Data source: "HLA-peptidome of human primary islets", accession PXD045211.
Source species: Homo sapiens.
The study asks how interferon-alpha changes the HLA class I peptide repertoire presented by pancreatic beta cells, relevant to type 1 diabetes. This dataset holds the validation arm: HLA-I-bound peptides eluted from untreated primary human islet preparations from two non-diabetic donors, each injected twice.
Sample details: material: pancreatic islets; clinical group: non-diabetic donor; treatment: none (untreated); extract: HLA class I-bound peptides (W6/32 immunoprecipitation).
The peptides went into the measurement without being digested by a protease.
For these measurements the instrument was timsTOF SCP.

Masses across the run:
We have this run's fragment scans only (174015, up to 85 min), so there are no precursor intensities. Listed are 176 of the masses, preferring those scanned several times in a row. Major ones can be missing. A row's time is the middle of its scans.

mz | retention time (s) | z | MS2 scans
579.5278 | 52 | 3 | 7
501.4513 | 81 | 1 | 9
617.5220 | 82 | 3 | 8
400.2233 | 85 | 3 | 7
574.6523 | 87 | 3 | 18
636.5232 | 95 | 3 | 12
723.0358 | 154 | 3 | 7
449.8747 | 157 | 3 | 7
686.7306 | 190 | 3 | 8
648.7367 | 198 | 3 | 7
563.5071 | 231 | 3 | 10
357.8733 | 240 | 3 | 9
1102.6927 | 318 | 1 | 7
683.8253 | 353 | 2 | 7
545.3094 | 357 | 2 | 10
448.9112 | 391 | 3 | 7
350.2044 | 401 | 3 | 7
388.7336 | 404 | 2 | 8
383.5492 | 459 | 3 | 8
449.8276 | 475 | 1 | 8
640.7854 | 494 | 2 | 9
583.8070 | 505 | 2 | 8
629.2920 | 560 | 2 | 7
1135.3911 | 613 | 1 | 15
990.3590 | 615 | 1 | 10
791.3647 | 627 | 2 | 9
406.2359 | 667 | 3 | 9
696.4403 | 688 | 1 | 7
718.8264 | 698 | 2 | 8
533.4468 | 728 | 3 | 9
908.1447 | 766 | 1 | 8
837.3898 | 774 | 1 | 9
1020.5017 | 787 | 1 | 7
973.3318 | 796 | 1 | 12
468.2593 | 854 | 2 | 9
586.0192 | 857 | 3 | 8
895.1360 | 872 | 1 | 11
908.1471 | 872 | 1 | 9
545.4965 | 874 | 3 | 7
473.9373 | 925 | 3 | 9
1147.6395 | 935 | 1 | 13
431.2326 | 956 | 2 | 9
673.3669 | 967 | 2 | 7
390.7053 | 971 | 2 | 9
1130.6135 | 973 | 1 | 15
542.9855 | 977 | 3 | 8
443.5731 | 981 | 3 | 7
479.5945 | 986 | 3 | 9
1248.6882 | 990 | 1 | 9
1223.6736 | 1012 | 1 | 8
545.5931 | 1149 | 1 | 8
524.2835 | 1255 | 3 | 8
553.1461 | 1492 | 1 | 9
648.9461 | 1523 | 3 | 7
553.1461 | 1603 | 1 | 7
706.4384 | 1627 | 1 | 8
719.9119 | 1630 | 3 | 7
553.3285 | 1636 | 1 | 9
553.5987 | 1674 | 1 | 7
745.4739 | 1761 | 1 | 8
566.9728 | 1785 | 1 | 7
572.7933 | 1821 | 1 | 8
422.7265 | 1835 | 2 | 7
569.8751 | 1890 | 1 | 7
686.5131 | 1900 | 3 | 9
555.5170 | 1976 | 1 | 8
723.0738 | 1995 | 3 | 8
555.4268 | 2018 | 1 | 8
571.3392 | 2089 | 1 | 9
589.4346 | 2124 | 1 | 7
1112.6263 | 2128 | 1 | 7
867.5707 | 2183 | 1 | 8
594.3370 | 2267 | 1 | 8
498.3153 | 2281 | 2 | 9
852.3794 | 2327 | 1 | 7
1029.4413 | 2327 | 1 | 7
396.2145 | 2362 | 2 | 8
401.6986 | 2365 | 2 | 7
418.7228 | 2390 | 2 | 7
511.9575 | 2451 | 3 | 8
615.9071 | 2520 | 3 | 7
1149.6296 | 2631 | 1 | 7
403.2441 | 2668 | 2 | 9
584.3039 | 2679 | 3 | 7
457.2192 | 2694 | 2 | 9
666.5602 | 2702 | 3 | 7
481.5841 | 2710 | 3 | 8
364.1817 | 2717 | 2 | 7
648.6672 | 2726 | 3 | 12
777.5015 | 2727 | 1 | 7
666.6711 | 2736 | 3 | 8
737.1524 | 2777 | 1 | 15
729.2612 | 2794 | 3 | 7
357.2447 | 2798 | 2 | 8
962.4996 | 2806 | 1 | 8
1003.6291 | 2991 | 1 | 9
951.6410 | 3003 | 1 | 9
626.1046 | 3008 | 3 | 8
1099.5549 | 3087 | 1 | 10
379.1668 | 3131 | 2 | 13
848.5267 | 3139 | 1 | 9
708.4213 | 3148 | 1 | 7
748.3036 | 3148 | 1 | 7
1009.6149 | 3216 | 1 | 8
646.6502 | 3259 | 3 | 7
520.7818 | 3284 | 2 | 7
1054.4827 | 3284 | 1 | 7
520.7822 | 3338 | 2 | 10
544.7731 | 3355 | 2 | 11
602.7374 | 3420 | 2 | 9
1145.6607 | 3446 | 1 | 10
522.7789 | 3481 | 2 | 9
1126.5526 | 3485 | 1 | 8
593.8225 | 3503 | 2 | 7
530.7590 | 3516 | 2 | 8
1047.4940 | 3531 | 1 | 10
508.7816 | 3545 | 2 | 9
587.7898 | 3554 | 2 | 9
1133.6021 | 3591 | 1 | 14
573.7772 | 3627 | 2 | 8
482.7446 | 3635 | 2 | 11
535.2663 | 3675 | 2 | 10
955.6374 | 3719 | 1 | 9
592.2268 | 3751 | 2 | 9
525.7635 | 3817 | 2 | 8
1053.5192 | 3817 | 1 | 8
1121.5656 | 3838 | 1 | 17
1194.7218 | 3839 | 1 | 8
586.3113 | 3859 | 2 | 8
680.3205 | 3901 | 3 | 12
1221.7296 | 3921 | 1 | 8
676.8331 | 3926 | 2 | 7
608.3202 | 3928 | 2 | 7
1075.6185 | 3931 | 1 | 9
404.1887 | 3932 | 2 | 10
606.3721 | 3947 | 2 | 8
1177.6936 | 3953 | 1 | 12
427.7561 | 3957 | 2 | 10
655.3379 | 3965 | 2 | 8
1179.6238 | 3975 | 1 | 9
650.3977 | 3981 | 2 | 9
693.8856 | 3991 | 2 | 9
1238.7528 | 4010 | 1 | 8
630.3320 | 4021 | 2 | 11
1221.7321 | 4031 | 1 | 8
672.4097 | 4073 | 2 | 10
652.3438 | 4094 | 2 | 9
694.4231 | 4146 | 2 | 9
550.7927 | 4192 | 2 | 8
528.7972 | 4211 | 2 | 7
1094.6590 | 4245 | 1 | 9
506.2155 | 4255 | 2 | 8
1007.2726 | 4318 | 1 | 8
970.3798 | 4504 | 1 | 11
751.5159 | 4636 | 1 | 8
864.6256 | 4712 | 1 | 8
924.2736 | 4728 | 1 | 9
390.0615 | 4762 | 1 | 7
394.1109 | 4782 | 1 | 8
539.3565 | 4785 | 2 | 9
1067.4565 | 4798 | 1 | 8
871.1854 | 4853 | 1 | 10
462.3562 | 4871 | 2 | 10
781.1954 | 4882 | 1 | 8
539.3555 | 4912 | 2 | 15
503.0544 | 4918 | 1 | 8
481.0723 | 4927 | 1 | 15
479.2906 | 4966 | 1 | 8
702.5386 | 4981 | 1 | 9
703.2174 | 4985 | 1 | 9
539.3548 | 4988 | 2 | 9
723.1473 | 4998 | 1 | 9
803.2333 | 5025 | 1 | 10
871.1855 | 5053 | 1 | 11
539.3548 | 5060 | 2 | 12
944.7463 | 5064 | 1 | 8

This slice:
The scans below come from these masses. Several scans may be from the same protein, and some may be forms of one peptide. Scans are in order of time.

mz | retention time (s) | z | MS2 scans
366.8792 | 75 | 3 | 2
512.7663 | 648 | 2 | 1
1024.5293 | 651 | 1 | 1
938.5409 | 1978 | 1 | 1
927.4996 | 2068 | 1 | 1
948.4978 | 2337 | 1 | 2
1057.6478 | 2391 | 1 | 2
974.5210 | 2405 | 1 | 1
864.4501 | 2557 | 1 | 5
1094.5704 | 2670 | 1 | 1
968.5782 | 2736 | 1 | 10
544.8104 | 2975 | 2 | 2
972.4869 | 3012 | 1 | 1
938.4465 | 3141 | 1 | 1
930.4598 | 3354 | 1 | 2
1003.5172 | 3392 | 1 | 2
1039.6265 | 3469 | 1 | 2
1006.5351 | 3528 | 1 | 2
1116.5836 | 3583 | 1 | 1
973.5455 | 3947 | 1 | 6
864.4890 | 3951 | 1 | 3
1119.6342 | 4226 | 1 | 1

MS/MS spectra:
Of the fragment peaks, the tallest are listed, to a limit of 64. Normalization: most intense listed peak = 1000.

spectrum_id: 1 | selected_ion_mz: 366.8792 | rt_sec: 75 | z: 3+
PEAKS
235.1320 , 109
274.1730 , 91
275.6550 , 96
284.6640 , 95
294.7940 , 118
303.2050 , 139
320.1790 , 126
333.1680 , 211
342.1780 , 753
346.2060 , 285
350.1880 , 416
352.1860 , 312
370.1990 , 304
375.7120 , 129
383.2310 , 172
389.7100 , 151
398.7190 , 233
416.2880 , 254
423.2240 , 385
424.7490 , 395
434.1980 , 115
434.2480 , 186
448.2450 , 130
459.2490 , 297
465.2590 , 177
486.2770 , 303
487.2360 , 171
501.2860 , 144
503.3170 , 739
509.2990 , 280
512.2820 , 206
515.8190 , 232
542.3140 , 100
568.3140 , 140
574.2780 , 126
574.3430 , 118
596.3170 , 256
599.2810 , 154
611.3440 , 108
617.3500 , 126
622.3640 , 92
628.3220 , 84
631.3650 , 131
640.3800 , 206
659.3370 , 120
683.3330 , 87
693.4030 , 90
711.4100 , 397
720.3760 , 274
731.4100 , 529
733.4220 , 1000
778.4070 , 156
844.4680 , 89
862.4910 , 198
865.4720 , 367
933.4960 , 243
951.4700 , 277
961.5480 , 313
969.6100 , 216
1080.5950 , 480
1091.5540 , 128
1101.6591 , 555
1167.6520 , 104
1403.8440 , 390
Fragment annotation:
| m/z | ion |
|---|---|
| 342.1780 | b(6)++ |
| 503.3170 | y(5) |
| 711.4100 | y(7) |
| 424.7490 | y(8)++ |
| 961.5480 | y(9) |
| 370.1990 | b(3)-H2O |
| 486.2770 | y(5)-NH3 |
| 459.2490 | b(4) |
| 596.3170 | b(5) |
| 416.2880 | y(4) |
| 398.7190 | b(7)++ |
| 333.1680 | b(6)-H2O++ |
| 640.3800 | y(6) |
| 778.4070 | b(7)-H2O |
| 389.7100 | b(7)-H2O++ |
| 568.3140 | a(5) |
| 303.2050 | y(3) |
| 448.2450 | b(8)++ |
| 622.3640 | y(6)-H2O |
| 693.4030 | y(7)-H2O |
| 683.3330 | b(6) |
Putative peptide: HLHAHSLVGK
Conf.: 0.99
Protein: Nuclear factor NF-kappa-B p105 subunit (NFKB1, P19838)

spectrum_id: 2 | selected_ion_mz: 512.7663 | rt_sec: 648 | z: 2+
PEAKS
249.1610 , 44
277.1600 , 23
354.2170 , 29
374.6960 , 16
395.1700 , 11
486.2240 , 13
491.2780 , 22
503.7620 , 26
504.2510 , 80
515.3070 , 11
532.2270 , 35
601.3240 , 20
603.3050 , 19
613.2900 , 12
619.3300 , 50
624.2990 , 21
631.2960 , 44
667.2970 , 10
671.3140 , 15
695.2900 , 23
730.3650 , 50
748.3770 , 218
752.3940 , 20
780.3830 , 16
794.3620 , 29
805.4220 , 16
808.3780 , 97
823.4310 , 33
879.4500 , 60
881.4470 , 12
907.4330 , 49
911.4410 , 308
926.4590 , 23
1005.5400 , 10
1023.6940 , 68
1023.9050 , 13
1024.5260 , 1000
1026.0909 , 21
Fragment annotation:
| m/z | ion |
|---|---|
| 1024.5260 | parent |
| 911.4410 | y(7) |
| 748.3770 | y(6) |
| 808.3780 | b(6) |
| 504.2510 | parent-NH3++ |
| 879.4500 | a(7) |
| 730.3650 | y(6)-H2O |
| 619.3300 | y(5) |
| 907.4330 | b(7) |
| 249.1610 | a(2) |
| 532.2270 | internal EQHH |
| 354.2170 | y(3) |
| 503.7620 | parent-H2O++ |
| 277.1600 | b(2) |
| 491.2780 | y(4) |
| 780.3830 | a(6) |
| 374.6960 | y(6)++ |
| 671.3140 | b(5) |
| 395.1700 | internal EQH |
Putative peptide: LYEQHHVV
Conf.: 0.99
Protein: Delta(24)-sterol reductase (DHCR24, Q15392)

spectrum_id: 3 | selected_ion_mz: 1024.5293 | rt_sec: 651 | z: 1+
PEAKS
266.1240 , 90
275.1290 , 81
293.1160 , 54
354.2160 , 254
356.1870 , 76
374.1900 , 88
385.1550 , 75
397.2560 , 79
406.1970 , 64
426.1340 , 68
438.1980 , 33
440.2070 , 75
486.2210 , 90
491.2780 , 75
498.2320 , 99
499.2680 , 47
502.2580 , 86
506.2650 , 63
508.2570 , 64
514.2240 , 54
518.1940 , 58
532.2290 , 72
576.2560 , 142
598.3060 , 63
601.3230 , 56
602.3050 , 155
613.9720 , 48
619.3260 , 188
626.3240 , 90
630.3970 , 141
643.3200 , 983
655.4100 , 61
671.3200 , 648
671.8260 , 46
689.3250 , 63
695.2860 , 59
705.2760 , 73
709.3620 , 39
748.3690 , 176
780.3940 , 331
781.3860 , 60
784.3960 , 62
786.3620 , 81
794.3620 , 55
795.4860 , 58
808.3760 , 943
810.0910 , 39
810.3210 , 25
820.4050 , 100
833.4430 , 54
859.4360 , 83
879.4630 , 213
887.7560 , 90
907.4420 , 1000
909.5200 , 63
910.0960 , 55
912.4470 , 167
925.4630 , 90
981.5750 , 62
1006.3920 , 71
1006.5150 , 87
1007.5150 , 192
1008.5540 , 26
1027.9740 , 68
The same neutral mass as scan 2, in a different charge state and at about the same time. Recurring here: that scan's b(5), b(6), b(7), y(3), y(4), y(5) and y(6).
Fragment annotation:
| m/z | ion |
|---|---|
| 907.4420 | b(7) |
| 643.3200 | a(5) |
| 808.3760 | b(6) |
| 671.3200 | b(5) |
| 354.2160 | y(3) |
| 1007.5150 | parent-NH3 |
| 619.3260 | y(5) |
| 748.3690 | y(6) |
| 602.3050 | y(5)-NH3 |
| 266.1240 | internal QH |
| 374.1900 | internal HHV |
| 1006.5150 | parent-H2O |
| 502.2580 | internal QHHV |
| 275.1290 | internal HH |
| 491.2780 | y(4) |
| 532.2290 | internal EQHH |
| 406.1970 | b(3) |
| 293.1160 | internal YE |
Putative peptide: LYEQHHVV
Conf.: 0.99
Protein: Delta(24)-sterol reductase (DHCR24, Q15392)

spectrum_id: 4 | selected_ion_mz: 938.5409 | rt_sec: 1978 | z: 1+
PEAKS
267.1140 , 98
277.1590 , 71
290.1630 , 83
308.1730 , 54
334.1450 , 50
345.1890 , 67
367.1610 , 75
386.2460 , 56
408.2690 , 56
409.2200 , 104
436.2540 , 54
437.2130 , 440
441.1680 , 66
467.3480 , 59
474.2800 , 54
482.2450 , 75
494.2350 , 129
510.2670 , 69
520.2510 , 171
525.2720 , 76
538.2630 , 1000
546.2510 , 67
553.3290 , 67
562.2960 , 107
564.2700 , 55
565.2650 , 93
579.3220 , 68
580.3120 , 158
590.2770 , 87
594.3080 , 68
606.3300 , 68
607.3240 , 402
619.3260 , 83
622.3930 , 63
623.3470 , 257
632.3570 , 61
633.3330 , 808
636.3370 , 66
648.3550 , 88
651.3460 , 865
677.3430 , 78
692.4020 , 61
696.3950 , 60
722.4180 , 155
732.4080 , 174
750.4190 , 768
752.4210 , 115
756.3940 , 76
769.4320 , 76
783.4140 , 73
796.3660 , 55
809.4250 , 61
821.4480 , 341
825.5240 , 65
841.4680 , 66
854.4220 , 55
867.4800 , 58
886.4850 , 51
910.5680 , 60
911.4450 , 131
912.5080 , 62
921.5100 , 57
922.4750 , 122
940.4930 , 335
Fragment annotation:
| m/z | ion |
|---|---|
| 538.2630 | b(5) |
| 651.3460 | b(6) |
| 633.3330 | b(6)-H2O |
| 750.4190 | b(7) |
| 437.2130 | b(4) |
| 821.4480 | b(8) |
| 623.3470 | a(6) |
| 732.4080 | b(7)-H2O |
| 520.2510 | b(5)-H2O |
| 722.4180 | a(7) |
| 409.2200 | a(4) |
| 510.2670 | a(5) |
| 867.4800 | y(8) |
| 921.5100 | parent-NH3 |
| 308.1730 | b(3) |
Putative peptide: AVHETLVAV
Conf.: 0.99
Protein: Zinc transporter ZIP3 (SLC39A3, Q9BRY0)

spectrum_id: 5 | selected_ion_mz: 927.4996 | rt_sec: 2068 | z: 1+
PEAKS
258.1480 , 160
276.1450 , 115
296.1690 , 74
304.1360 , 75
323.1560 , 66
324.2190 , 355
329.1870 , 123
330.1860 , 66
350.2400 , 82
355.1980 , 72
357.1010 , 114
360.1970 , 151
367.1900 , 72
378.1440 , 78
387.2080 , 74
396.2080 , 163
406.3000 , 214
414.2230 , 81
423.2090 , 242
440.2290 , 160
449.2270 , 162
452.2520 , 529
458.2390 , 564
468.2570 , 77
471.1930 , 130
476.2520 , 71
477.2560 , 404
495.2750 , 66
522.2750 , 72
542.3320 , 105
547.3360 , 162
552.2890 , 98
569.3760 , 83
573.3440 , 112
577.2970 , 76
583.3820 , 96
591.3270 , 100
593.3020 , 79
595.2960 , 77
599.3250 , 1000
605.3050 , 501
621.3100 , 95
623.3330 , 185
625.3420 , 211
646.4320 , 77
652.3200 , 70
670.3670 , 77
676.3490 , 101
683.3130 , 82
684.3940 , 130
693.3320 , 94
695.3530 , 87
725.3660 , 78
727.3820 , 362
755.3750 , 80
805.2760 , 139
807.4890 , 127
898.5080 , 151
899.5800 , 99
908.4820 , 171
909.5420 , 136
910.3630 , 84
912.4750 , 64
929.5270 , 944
Fragment annotation:
| m/z | ion |
|---|---|
| 599.3250 | y(5) |
| 458.2390 | b(5)-H2O |
| 452.2520 | y(4) |
| 605.3050 | b(6)-H2O |
| 727.3820 | y(7) |
| 423.2090 | internal GAFF |
| 623.3330 | b(6) |
| 258.1480 | b(3) |
| 329.1870 | b(4) |
| 676.3490 | b(7)-H2O |
| 670.3670 | y(6) |
| 476.2520 | b(5) |
Putative peptide: TVGAFFASK
Conf.: 0.99
Protein: Bcl-2-like protein 2 (BCL2L2, Q92843)

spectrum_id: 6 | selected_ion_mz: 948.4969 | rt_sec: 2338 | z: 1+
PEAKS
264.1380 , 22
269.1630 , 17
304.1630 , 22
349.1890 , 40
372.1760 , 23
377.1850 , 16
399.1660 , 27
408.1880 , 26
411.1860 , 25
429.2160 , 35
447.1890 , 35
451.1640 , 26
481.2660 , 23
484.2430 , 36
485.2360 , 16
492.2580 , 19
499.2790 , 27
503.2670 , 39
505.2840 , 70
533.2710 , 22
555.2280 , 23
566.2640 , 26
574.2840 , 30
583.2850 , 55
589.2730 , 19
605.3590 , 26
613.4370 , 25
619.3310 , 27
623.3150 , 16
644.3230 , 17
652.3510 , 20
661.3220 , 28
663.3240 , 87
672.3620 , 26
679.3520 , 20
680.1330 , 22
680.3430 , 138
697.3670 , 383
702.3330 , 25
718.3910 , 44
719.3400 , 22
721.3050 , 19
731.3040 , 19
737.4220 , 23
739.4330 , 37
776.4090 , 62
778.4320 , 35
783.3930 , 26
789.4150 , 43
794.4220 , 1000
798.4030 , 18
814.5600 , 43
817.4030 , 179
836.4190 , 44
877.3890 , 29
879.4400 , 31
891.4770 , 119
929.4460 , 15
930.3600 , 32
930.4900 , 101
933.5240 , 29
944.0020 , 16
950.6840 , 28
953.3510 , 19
Fragment annotation:
| m/z | ion |
|---|---|
| 794.4220 | y(7) |
| 697.3670 | y(6) |
| 817.4030 | b(8) |
| 680.3430 | b(7) |
| 891.4770 | y(8) |
| 930.4900 | parent-H2O |
| 663.3240 | internal PPPSFH |
| 505.2840 | a(6) |
| 776.4090 | y(7)-H2O |
| 789.4150 | a(8) |
| 349.1890 | b(4) |
| 503.2670 | y(4) |
| 429.2160 | internal PPSF |
| 533.2710 | b(6) |
| 652.3510 | a(7) |
| 679.3520 | y(6)-H2O |
| 269.1630 | y(2) |
| 623.3150 | internal PPPPSF |
Putative peptide: GPPPPSFHL
Conf.: 0.99
Protein: Matrin-3 (MATR3, P43243)

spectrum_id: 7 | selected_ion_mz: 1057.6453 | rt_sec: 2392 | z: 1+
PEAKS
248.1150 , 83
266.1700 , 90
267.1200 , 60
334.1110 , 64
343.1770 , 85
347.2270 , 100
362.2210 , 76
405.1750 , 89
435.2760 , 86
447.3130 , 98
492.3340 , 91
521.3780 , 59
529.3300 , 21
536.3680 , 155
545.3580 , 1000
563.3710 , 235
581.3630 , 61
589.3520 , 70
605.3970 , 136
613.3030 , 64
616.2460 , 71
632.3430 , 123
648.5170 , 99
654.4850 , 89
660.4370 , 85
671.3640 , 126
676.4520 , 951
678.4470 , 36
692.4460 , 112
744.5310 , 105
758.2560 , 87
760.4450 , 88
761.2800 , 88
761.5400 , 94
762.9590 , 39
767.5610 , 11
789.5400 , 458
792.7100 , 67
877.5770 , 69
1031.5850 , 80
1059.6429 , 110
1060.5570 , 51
Fragment annotation:
| m/z | ion |
|---|---|
| 545.3580 | b(5)-H2O |
| 676.4520 | b(6) |
| 789.5400 | b(7) |
| 563.3710 | b(5) |
| 632.3430 | y(5) |
| 761.5400 | a(7) |
| 492.3340 | internal LLKH |
| 760.4450 | y(6) |
Putative peptide: ALLKHLLSY
Conf.: 0.99
Protein: Nesprin-2 (SYNE2, Q8WXH0)

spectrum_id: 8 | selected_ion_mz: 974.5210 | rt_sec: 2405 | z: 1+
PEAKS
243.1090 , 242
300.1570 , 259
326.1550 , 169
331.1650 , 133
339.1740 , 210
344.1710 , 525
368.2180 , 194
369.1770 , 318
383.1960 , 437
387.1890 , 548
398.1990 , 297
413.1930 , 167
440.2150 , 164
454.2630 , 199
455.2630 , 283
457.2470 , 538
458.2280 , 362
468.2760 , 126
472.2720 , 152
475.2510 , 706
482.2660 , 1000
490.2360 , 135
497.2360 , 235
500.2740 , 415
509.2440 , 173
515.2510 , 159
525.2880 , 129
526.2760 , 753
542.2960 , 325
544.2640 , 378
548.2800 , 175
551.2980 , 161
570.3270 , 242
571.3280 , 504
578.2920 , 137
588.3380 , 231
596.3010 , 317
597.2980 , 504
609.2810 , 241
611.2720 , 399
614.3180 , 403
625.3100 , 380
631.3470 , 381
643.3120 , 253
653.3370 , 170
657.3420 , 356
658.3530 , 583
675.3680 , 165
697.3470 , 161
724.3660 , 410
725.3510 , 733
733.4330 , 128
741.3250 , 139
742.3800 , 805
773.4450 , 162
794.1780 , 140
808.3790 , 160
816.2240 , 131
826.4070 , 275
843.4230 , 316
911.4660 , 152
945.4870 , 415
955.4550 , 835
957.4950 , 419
Fragment annotation:
| m/z | ion |
|---|---|
| 482.2660 | b(5)-H2O |
| 742.3800 | b(7) |
| 725.3510 | b(7)-NH3 |
| 475.2510 | y(4) |
| 387.1890 | b(4) |
| 457.2470 | y(4)-H2O |
| 957.4950 | parent-NH3 |
| 500.2740 | b(5) |
| 724.3660 | b(7)-H2O |
| 614.3180 | b(6) |
| 458.2280 | y(4)-NH3 |
| 369.1770 | b(4)-H2O |
| 596.3010 | b(6)-H2O |
| 843.4230 | b(8) |
| 300.1570 | b(3) |
| 243.1090 | internal NQ |
| 570.3270 | y(5)-H2O |
| 588.3380 | y(5) |
| 675.3680 | y(6) |
| 472.2720 | a(5) |
Putative peptide: AEVSINQTI
Conf.: 0.99
Protein: Nesprin-2 (SYNE2, Q8WXH0)

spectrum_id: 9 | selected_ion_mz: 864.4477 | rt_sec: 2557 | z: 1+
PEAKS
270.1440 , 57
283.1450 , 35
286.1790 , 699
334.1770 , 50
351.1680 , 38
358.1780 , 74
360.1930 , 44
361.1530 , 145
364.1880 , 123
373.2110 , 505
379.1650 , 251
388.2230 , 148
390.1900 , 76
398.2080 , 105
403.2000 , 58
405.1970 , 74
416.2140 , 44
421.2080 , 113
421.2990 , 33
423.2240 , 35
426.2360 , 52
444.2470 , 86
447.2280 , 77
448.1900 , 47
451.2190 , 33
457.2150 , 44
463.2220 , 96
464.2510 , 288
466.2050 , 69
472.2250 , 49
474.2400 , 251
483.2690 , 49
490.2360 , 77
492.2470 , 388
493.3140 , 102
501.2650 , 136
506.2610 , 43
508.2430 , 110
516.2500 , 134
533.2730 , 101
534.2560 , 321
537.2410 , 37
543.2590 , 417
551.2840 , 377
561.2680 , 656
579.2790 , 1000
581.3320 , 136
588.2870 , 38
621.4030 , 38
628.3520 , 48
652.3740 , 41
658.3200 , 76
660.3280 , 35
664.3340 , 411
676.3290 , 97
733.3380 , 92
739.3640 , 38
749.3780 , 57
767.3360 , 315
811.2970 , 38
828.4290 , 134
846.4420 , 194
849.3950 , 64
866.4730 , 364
Fragment annotation:
| m/z | ion |
|---|---|
| 579.2790 | b(6) |
| 286.1790 | y(3) |
| 561.2680 | b(6)-H2O |
| 373.2110 | y(4) |
| 664.3340 | y(7) |
| 492.2470 | b(5) |
| 551.2840 | a(6) |
| 464.2510 | a(5) |
| 379.1650 | internal YGAS |
| 474.2400 | b(5)-H2O |
| 846.4420 | parent-H2O |
| 501.2650 | y(6) |
| 364.1880 | b(3) |
| 421.2080 | b(4) |
| 676.3290 | b(7) |
| 733.3380 | b(8) |
| 444.2470 | y(5) |
| 658.3200 | b(7)-H2O |
| 403.2000 | b(4)-H2O |
| 426.2360 | y(5)-H2O |
| 334.1770 | internal LYG |
| 483.2690 | y(6)-H2O |
Putative peptide: SLYGASPGL
Conf.: 0.99
Protein: Uncharacterized protein C15orf39 (C15orf39, Q6ZRI6)

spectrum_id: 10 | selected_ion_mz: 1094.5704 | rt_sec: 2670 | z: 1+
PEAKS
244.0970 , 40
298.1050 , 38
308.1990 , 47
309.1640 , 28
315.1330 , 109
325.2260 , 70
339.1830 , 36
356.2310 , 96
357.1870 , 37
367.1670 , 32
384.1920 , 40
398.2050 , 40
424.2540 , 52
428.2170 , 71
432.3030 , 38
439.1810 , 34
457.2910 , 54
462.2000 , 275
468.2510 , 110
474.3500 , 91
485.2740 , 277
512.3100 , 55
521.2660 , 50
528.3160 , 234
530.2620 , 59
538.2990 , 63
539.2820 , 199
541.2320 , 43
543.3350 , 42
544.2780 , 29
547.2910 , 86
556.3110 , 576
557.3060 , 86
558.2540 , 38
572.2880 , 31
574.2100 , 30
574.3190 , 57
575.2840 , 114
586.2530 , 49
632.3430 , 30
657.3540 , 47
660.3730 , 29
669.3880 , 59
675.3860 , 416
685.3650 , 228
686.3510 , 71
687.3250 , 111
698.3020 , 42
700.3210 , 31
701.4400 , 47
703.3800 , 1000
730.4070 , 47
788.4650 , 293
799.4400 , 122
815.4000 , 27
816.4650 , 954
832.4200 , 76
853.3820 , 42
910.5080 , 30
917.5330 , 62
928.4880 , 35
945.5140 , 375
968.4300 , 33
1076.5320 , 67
Fragment annotation:
| m/z | ion |
|---|---|
| 703.3800 | b(6) |
| 816.4650 | b(7) |
| 556.3110 | b(5) |
| 675.3860 | a(6) |
| 945.5140 | b(8) |
| 788.4650 | a(7) |
| 485.2740 | b(4) |
| 462.2000 | internal NEAF |
| 528.3160 | a(5) |
| 685.3650 | b(6)-H2O |
| 539.2820 | b(5)-NH3 |
| 799.4400 | b(7)-NH3 |
| 468.2510 | b(4)-NH3 |
| 315.1330 | internal NEA |
| 356.2310 | b(3) |
| 557.3060 | b(5) iso1 |
| 428.2170 | internal INEA |
| 686.3510 | b(6)-NH3 |
| 538.2990 | b(5)-H2O |
| 853.3820 | y(7) |
| 244.0970 | internal NE |
| 928.4880 | b(8)-NH3 |
Putative peptide: KINEAFIEM
Conf.: 0.98
Protein: Matrin-3 (MATR3, P43243)

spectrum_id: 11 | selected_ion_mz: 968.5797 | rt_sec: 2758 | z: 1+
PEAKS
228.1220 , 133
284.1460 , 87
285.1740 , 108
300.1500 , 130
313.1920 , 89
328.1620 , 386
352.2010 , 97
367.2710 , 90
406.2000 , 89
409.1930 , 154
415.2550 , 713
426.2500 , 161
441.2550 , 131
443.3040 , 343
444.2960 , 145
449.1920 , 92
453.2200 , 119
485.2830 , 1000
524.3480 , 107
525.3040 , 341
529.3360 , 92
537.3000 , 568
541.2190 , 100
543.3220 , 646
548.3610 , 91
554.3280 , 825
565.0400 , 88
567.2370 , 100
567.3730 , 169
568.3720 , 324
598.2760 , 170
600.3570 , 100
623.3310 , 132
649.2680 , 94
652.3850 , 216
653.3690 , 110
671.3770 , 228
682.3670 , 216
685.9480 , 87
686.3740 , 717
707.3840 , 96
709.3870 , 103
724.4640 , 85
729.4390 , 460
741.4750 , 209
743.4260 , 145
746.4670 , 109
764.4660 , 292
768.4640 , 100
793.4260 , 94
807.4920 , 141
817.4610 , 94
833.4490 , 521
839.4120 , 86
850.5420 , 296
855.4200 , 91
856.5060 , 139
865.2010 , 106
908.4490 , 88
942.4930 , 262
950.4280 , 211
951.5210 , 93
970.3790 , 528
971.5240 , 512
Fragment annotation:
| m/z | ion |
|---|---|
| 554.3280 | b(5) |
| 415.2550 | y(4) |
| 543.3220 | y(5) |
| 537.3000 | b(5)-NH3 |
| 328.1620 | internal AQQ |
| 525.3040 | y(5)-H2O |
| 764.4660 | b(7) |
| 671.3770 | y(6) |
| 653.3690 | y(6)-H2O |
| 746.4670 | b(7)-H2O |
| 313.1920 | internal LAQ |
Putative peptide: ILAQQPLSV
Conf.: 0.99
Protein: Uncharacterized protein C15orf39 (C15orf39, Q6ZRI6)

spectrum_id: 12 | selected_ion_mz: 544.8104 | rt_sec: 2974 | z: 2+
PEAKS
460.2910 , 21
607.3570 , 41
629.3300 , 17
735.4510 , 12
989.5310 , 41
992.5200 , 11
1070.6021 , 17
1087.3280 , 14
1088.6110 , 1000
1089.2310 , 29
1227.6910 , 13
Fragment annotation:
| m/z | ion |
|---|---|
| 1088.6110 | parent |
| 607.3570 | y(5) |
| 460.2910 | y(4) |
| 629.3300 | b(5) |
| 735.4510 | y(6) |
Putative peptide: (pyro)-QLEKFVRSV
Conf.: 0.90
Protein: Delta(24)-sterol reductase (DHCR24, Q15392)

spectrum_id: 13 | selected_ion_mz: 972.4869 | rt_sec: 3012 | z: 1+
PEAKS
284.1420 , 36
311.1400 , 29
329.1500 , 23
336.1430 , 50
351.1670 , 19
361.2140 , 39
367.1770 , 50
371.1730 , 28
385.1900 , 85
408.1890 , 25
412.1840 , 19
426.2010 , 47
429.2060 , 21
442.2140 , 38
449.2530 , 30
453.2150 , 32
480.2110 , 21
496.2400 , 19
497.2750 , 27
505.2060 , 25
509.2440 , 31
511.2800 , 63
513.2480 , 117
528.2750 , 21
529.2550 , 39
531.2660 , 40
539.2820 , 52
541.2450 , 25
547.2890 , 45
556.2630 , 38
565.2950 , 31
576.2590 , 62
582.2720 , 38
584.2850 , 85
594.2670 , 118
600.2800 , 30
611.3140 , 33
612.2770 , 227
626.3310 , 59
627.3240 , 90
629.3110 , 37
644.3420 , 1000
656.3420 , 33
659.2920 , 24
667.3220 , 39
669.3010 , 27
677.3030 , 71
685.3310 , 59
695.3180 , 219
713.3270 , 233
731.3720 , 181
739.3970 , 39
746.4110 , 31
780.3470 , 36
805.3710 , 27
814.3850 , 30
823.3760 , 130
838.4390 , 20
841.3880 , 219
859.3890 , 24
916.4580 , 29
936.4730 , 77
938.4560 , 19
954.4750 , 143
Fragment annotation:
| m/z | ion |
|---|---|
| 644.3420 | y(5) |
| 713.3270 | b(7) |
| 612.2770 | b(6) |
| 841.3880 | b(8) |
| 695.3180 | b(7)-H2O |
| 731.3720 | y(6) |
| 954.4750 | parent-H2O |
| 823.3760 | b(8)-H2O |
| 594.2670 | b(6)-H2O |
| 513.2480 | internal PWTQ |
| 627.3240 | y(5)-NH3 |
| 584.2850 | a(6) |
| 385.1900 | internal PWT |
| 626.3310 | y(5)-H2O |
| 685.3310 | a(7) |
| 367.1770 | internal PWT-H2O |
| 426.2010 | b(5) |
| 547.2890 | y(4) |
| 361.2140 | y(3) |
| 284.1420 | internal PW |
| 311.1400 | b(4)-H2O |
| 371.1730 | internal SPW |
| 408.1890 | b(5)-H2O |
| 329.1500 | b(4) |
Putative peptide: GPSSPWTQL
Conf.: 0.99
Protein: Uncharacterized protein C15orf39 (C15orf39, Q6ZRI6)

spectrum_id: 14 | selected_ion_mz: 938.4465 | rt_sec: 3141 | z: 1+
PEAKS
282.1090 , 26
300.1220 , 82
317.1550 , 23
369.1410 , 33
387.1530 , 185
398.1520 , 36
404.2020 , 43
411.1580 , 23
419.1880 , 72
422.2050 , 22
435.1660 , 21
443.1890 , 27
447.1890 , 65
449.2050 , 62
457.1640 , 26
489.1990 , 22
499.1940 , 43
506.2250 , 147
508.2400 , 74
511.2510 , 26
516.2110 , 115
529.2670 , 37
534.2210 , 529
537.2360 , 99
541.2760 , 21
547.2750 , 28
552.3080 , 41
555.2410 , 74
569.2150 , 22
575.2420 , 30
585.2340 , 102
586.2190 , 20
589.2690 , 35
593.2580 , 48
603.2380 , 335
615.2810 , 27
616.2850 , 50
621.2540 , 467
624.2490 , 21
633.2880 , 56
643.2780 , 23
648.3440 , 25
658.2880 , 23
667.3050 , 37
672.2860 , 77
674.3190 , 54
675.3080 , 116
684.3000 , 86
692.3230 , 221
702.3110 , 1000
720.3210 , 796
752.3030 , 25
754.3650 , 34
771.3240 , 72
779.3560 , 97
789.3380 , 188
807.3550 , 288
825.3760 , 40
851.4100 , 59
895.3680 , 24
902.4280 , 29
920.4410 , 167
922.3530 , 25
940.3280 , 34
Fragment annotation:
| m/z | ion |
|---|---|
| 702.3110 | b(7)-H2O |
| 720.3210 | b(7) |
| 534.2210 | b(5) |
| 621.2540 | b(6) |
| 603.2380 | b(6)-H2O |
| 807.3550 | b(8) |
| 692.3230 | a(7) |
| 789.3380 | b(8)-H2O |
| 387.1530 | b(4) |
| 920.4410 | parent-H2O |
| 506.2250 | a(5) |
| 516.2110 | b(5)-H2O |
| 779.3560 | a(8) |
| 300.1220 | internal PSD |
| 447.1890 | internal PSDF |
| 449.2050 | internal DFSV |
| 851.4100 | y(8) |
| 633.2880 | internal PSDFSV |
| 593.2580 | a(6) |
| 552.3080 | y(5) |
| 754.3650 | y(7) |
| 369.1410 | b(4)-H2O |
| 282.1090 | internal PSD-H2O |
Putative peptide: SPSDFSVSL
Conf.: 0.99
Protein: Cytoplasmic protein NCK2 (NCK2, O43639)

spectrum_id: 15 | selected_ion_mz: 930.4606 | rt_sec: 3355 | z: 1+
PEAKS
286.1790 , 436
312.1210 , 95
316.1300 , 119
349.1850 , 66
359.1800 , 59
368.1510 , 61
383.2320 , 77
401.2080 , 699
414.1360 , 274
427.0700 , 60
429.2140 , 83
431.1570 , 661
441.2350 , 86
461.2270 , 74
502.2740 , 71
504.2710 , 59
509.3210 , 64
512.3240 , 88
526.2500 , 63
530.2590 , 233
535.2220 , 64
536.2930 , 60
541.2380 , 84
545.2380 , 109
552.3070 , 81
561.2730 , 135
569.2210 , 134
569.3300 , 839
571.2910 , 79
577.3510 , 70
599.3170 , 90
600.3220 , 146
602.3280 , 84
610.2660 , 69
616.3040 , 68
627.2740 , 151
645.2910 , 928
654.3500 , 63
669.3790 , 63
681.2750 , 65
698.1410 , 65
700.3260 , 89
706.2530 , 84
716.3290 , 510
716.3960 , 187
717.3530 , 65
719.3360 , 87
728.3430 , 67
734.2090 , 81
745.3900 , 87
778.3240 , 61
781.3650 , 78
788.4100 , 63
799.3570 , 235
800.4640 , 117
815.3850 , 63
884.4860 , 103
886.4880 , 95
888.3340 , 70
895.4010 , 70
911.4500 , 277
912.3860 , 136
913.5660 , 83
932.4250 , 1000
Fragment annotation:
| m/z | ion |
|---|---|
| 645.2910 | b(5) |
| 401.2080 | b(3) |
| 431.1570 | internal WED |
| 716.3290 | y(6) |
| 286.1790 | y(3) |
| 799.3570 | b(7) |
| 530.2590 | b(4) |
| 627.2740 | b(5)-H2O |
| 429.2140 | internal LWE |
| 781.3650 | b(7)-H2O |
| 502.2740 | a(4) |
Putative peptide: TLWEDPGI
Conf.: 0.90
Protein: Guanine nucleotide-binding protein subunit alpha-11 (GNA11, P29992)

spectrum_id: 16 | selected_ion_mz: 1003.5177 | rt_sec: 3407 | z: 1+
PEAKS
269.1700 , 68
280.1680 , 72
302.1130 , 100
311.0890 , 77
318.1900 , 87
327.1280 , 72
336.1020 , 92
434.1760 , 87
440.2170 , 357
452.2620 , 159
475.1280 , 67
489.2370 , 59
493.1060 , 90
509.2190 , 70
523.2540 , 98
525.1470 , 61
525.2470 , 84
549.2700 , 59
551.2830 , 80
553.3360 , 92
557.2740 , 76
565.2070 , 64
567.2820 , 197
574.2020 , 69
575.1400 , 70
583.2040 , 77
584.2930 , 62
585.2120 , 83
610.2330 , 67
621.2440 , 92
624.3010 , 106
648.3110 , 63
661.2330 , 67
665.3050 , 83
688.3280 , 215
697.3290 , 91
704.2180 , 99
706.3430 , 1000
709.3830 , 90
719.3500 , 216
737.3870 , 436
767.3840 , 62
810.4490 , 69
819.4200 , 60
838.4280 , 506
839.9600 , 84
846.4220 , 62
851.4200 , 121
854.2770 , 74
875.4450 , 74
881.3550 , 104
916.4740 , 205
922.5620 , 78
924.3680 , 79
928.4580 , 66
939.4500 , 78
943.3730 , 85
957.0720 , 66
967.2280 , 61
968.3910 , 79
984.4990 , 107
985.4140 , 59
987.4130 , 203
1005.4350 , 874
Fragment annotation:
| m/z | ion |
|---|---|
| 706.3430 | y(7) |
| 838.4280 | b(9) |
| 737.3870 | b(8) |
| 440.2170 | internal PGDGI |
| 719.3500 | b(8)-H2O |
| 688.3280 | y(7)-H2O |
| 916.4740 | y(9) |
| 567.2820 | b(6) |
| 452.2620 | b(5) |
| 624.3010 | b(7) |
| 709.3830 | a(8) |
| 327.1280 | internal PGDG |
| 810.4490 | a(9) |
| 819.4200 | y(8) |
| 549.2700 | b(6)-H2O |
Putative peptide: SPLPGDGITF
Conf.: 0.99
Protein: Probable palmitoyltransferase ZDHHC24 (ZDHHC24, Q6UX98)

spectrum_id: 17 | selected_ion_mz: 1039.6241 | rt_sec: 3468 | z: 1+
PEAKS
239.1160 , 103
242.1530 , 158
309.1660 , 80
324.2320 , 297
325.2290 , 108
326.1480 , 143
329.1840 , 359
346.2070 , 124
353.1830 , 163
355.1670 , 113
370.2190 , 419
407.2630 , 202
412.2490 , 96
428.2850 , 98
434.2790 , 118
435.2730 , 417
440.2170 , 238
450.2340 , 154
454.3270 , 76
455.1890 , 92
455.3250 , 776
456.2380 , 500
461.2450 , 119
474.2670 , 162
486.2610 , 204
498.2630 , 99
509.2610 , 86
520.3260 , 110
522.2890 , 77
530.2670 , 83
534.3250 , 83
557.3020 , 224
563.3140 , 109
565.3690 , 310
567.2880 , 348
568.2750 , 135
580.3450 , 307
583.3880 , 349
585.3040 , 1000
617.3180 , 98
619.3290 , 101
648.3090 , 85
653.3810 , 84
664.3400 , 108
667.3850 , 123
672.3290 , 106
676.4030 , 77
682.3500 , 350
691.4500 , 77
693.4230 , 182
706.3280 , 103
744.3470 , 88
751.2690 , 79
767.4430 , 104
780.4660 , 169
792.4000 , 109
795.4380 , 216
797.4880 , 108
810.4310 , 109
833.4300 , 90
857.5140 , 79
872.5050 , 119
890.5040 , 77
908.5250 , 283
Fragment annotation:
| m/z | ion |
|---|---|
| 585.3040 | b(5) |
| 455.3250 | y(4) |
| 329.1840 | b(3) |
| 682.3500 | b(6) |
| 583.3880 | y(5) |
| 567.2880 | b(5)-H2O |
| 324.2320 | internal PLL |
| 908.5250 | b(8) |
| 440.2170 | b(4)-NH3 |
| 557.3020 | a(5) |
| 795.4380 | b(7) |
| 568.2750 | b(5)-NH3 |
| 664.3400 | b(6)-H2O |
| 767.4430 | a(7) |
| 498.2630 | internal QLQQ |
| 890.5040 | b(8)-H2O |
Putative peptide: SQLQQPLLI
Conf.: 0.99
Protein: Nesprin-2 (SYNE2, Q8WXH0)

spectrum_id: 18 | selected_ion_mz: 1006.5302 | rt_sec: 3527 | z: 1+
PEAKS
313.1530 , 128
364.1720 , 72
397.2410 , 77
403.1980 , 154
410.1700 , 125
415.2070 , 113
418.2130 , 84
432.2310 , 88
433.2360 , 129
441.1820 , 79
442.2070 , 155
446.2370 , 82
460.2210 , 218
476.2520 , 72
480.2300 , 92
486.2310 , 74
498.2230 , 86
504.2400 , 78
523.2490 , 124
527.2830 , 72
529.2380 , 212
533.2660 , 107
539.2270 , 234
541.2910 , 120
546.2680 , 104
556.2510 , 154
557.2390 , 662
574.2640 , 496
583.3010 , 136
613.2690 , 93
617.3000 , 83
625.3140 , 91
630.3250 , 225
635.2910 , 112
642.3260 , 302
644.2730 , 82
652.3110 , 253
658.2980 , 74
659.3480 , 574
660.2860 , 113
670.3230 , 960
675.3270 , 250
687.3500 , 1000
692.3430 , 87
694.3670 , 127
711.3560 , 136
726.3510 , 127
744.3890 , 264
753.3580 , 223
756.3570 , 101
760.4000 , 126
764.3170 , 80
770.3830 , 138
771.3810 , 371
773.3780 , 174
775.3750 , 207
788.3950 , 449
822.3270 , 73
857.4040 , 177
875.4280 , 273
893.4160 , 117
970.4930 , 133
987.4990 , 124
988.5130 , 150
Fragment annotation:
| m/z | ion |
|---|---|
| 687.3500 | b(7) |
| 670.3230 | b(7)-NH3 |
| 557.2390 | b(6)-NH3 |
| 659.3480 | a(7) |
| 574.2640 | b(6) |
| 788.3950 | b(8) |
| 875.4280 | b(9) |
| 630.3250 | internal PSAFNI |
| 460.2210 | b(5) |
| 442.2070 | b(5)-H2O |
| 403.1980 | internal PSAF |
| 556.2510 | b(6)-H2O |
| 988.5130 | parent-H2O |
| 770.3830 | b(8)-H2O |
| 313.1530 | b(4) |
| 760.4000 | a(8) |
| 546.2680 | a(6) |
| 432.2310 | a(5) |
| 446.2370 | internal AFNI |
| 476.2520 | internal FNIT |
Putative peptide: GPSAFNITSL
Conf.: 0.99
Protein: WW domain-containing adapter protein with coiled-coil (WAC, Q9BTA9)

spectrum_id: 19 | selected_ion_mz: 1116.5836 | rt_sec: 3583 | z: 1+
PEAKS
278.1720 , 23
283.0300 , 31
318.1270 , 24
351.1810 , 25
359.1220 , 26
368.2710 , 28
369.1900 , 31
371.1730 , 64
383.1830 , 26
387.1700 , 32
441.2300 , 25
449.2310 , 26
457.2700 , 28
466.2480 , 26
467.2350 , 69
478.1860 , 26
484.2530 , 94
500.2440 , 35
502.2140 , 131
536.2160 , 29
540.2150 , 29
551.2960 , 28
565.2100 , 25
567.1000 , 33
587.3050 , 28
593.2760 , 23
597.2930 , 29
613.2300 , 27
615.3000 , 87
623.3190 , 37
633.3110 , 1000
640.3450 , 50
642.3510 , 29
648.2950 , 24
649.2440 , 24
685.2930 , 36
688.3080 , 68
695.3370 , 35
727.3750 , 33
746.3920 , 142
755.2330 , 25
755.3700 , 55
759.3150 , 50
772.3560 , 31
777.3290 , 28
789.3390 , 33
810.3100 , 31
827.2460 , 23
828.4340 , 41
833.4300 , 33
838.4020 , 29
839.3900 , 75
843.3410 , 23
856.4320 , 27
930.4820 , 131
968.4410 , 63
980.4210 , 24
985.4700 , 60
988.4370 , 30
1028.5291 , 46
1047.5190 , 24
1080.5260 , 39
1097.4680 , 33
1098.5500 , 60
Fragment annotation:
| m/z | ion |
|---|---|
| 633.3110 | y(6) |
| 746.3920 | y(7) |
| 502.2140 | internal PSSTE |
| 930.4820 | y(9) |
| 484.2530 | b(4) |
| 615.3000 | y(6)-H2O |
| 371.1730 | b(3) |
| 1098.5500 | parent-H2O |
| 985.4700 | b(9) |
| 755.3700 | b(7) |
| 828.4340 | a(8) |
| 727.3750 | a(7) |
| 833.4300 | y(8) |
| 838.4020 | b(8)-H2O |
| 856.4320 | b(8) |
| 449.2310 | y(4) |
| 318.1270 | internal STE |
Putative peptide: WPSLPSSTEL
Conf.: 0.90
Protein: Golgi reassembly-stacking protein 1 (GORASP1, Q9BQQ3)

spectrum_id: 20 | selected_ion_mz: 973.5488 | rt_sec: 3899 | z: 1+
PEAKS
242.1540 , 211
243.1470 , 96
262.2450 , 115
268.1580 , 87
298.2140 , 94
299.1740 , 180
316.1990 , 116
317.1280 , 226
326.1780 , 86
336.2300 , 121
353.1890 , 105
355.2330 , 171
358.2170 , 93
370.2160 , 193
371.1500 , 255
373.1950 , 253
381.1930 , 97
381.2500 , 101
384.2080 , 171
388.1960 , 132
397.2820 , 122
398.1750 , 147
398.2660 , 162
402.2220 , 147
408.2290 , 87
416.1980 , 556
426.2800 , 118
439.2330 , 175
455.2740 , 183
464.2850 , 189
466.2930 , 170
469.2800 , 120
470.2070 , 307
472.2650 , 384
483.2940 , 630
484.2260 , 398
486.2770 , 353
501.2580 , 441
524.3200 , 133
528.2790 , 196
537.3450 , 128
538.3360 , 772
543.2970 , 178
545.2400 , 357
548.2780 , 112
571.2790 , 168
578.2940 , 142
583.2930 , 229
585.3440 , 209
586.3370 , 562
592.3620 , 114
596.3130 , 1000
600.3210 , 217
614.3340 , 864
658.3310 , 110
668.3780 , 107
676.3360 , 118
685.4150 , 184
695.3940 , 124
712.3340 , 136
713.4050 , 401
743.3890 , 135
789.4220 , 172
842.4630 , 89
Fragment annotation:
| m/z | ion |
|---|---|
| 614.3340 | b(6) |
| 483.2940 | b(5) |
| 586.3370 | a(6) |
| 416.1980 | internal QGMV |
| 713.4050 | b(7) |
| 317.1280 | internal QGM |
| 685.4150 | a(7) |
| 299.1740 | internal LQG |
| 789.4220 | y(7) |
| 355.2330 | internal LLQ |
| 695.3940 | b(7)-H2O |
| 676.3360 | y(6) |
| 548.2780 | y(5) |
| 658.3310 | y(6)-H2O |
| 298.2140 | b(3) |
Putative peptide: ALLQGMVEL
Conf.: 0.99
Protein: Nesprin-2 (SYNE2, Q8WXH0)

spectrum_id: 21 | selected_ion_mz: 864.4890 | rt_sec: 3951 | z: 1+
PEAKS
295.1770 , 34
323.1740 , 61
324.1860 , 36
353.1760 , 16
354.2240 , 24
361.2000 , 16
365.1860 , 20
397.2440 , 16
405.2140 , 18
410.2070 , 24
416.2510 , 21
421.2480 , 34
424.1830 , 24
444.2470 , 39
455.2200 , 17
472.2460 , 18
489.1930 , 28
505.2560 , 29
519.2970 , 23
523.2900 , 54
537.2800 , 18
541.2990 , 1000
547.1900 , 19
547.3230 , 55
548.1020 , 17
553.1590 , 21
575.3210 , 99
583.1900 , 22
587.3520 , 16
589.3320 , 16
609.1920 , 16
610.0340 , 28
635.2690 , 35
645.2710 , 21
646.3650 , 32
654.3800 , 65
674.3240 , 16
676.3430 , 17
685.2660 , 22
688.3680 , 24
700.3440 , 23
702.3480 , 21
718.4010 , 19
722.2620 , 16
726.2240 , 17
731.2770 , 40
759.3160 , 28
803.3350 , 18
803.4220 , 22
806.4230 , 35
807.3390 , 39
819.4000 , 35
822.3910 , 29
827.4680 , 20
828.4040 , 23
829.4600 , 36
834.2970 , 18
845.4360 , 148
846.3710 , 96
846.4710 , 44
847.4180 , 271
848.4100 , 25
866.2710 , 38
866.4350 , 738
Fragment annotation:
| m/z | ion |
|---|---|
| 541.2990 | y(6) |
| 575.3210 | b(6) |
| 654.3800 | y(7) |
| 323.1740 | internal PPGA |
| 547.3230 | a(6) |
| 523.2900 | y(6)-H2O |
| 846.4710 | parent-H2O |
| 444.2470 | y(5) |
| 324.1860 | b(3) |
| 421.2480 | b(4) |
| 646.3650 | b(7) |
| 410.2070 | internal PPGAS |
Putative peptide: (pyro)-QVLPPGASL
Conf.: 0.99
Protein: FGGY carbohydrate kinase domain-containing protein (FGGY, Q96C11)

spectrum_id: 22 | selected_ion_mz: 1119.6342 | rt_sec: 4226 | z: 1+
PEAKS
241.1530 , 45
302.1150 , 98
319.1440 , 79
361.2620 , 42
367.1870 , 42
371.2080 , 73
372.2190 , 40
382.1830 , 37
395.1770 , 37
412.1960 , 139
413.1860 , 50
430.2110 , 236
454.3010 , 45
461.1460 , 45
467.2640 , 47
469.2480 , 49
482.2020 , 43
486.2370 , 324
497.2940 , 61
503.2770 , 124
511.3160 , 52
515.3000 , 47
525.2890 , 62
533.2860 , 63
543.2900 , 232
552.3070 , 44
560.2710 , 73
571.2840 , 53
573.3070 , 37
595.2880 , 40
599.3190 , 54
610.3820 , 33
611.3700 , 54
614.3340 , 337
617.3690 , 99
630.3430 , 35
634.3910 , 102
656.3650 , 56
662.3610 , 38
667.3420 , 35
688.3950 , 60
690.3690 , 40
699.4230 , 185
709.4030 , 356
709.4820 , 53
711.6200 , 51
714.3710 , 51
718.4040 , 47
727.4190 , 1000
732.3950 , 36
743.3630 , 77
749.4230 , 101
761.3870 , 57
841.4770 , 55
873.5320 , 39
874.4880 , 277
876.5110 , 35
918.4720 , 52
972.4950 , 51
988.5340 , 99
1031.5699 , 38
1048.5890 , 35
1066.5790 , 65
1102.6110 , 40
Fragment annotation:
| m/z | ion |
|---|---|
| 727.4190 | b(6) |
| 709.4030 | b(6)-H2O |
| 614.3340 | b(5) |
| 486.2370 | b(4) |
| 874.4880 | b(7) |
| 430.2110 | internal WDK |
| 543.2900 | internal LWDK |
| 699.4230 | a(6) |
| 634.3910 | y(5) |
| 749.4230 | y(6) |
| 617.3690 | y(5)-NH3 |
| 988.5340 | b(8) |
| 302.1150 | internal WD |
| 371.2080 | b(3) |
| 918.4720 | y(7)-NH3 |
| 1031.5699 | y(8)-NH3 |
| 732.3950 | y(6)-NH3 |
| 1048.5890 | y(8) |
Putative peptide: ALWDKLFNL
Conf.: 0.99
Protein: Nesprin-2 (SYNE2, Q8WXH0)

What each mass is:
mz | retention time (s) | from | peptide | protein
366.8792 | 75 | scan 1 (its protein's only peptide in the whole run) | HLHAHSLVGK | NFKB1 (rests on one peptide)
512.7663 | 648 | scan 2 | LYEQHHVV | DHCR24
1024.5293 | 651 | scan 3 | LYEQHHVV | DHCR24
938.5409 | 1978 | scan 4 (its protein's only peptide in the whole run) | AVHETLVAV | SLC39A3 (rests on one peptide)
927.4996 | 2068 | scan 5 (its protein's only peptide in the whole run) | TVGAFFASK | BCL2L2 (rests on one peptide)
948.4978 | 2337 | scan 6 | GPPPPSFHL | MATR3
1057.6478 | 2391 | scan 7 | ALLKHLLSY | SYNE2
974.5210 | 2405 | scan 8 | AEVSINQTI | SYNE2
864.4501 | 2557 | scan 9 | SLYGASPGL | C15orf39
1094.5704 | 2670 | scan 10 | KINEAFIEM | MATR3
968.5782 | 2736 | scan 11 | ILAQQPLSV | C15orf39
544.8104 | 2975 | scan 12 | (pyro)-QLEKFVRSV | DHCR24
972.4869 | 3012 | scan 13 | GPSSPWTQL | C15orf39
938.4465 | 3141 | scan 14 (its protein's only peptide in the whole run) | SPSDFSVSL | NCK2 (rests on one peptide)
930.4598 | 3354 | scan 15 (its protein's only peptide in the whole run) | TLWEDPGI | GNA11 (rests on one peptide)
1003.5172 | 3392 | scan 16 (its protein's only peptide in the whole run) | SPLPGDGITF | ZDHHC24 (rests on one peptide)
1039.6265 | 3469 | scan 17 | SQLQQPLLI | SYNE2
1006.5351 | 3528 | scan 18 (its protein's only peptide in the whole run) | GPSAFNITSL | WAC (rests on one peptide)
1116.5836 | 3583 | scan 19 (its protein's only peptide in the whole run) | WPSLPSSTEL | GORASP1 (rests on one peptide)
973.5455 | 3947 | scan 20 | ALLQGMVEL | SYNE2
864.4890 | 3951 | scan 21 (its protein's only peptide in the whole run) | (pyro)-QVLPPGASL | FGGY (rests on one peptide)
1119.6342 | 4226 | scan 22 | ALWDKLFNL | SYNE2

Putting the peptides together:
- Scans 2, 3 and 12: 2 peptides of Delta(24)-sterol reductase (DHCR24, Q15392). These scans cover residues 377-384 and 456-464 of its 516 residues.
- Scans 6 and 10: 2 peptides of Matrin-3 (MATR3, P43243). These scans cover residues 357-365 and 433-441 of its 847 residues.
- Scans 7, 8, 17, 20 and 22: 5 peptides of Nesprin-2 (SYNE2, Q8WXH0). These scans cover residues 1646-1654, 3170-3178, 4742-4750, 4941-4949 and 5639-5647 of its 6885 residues.
- Scans 9, 11 and 13: 3 peptides of Uncharacterized protein C15orf39 (C15orf39, Q6ZRI6). These scans cover residues 245-253, 386-394 and 693-701 of its 1047 residues.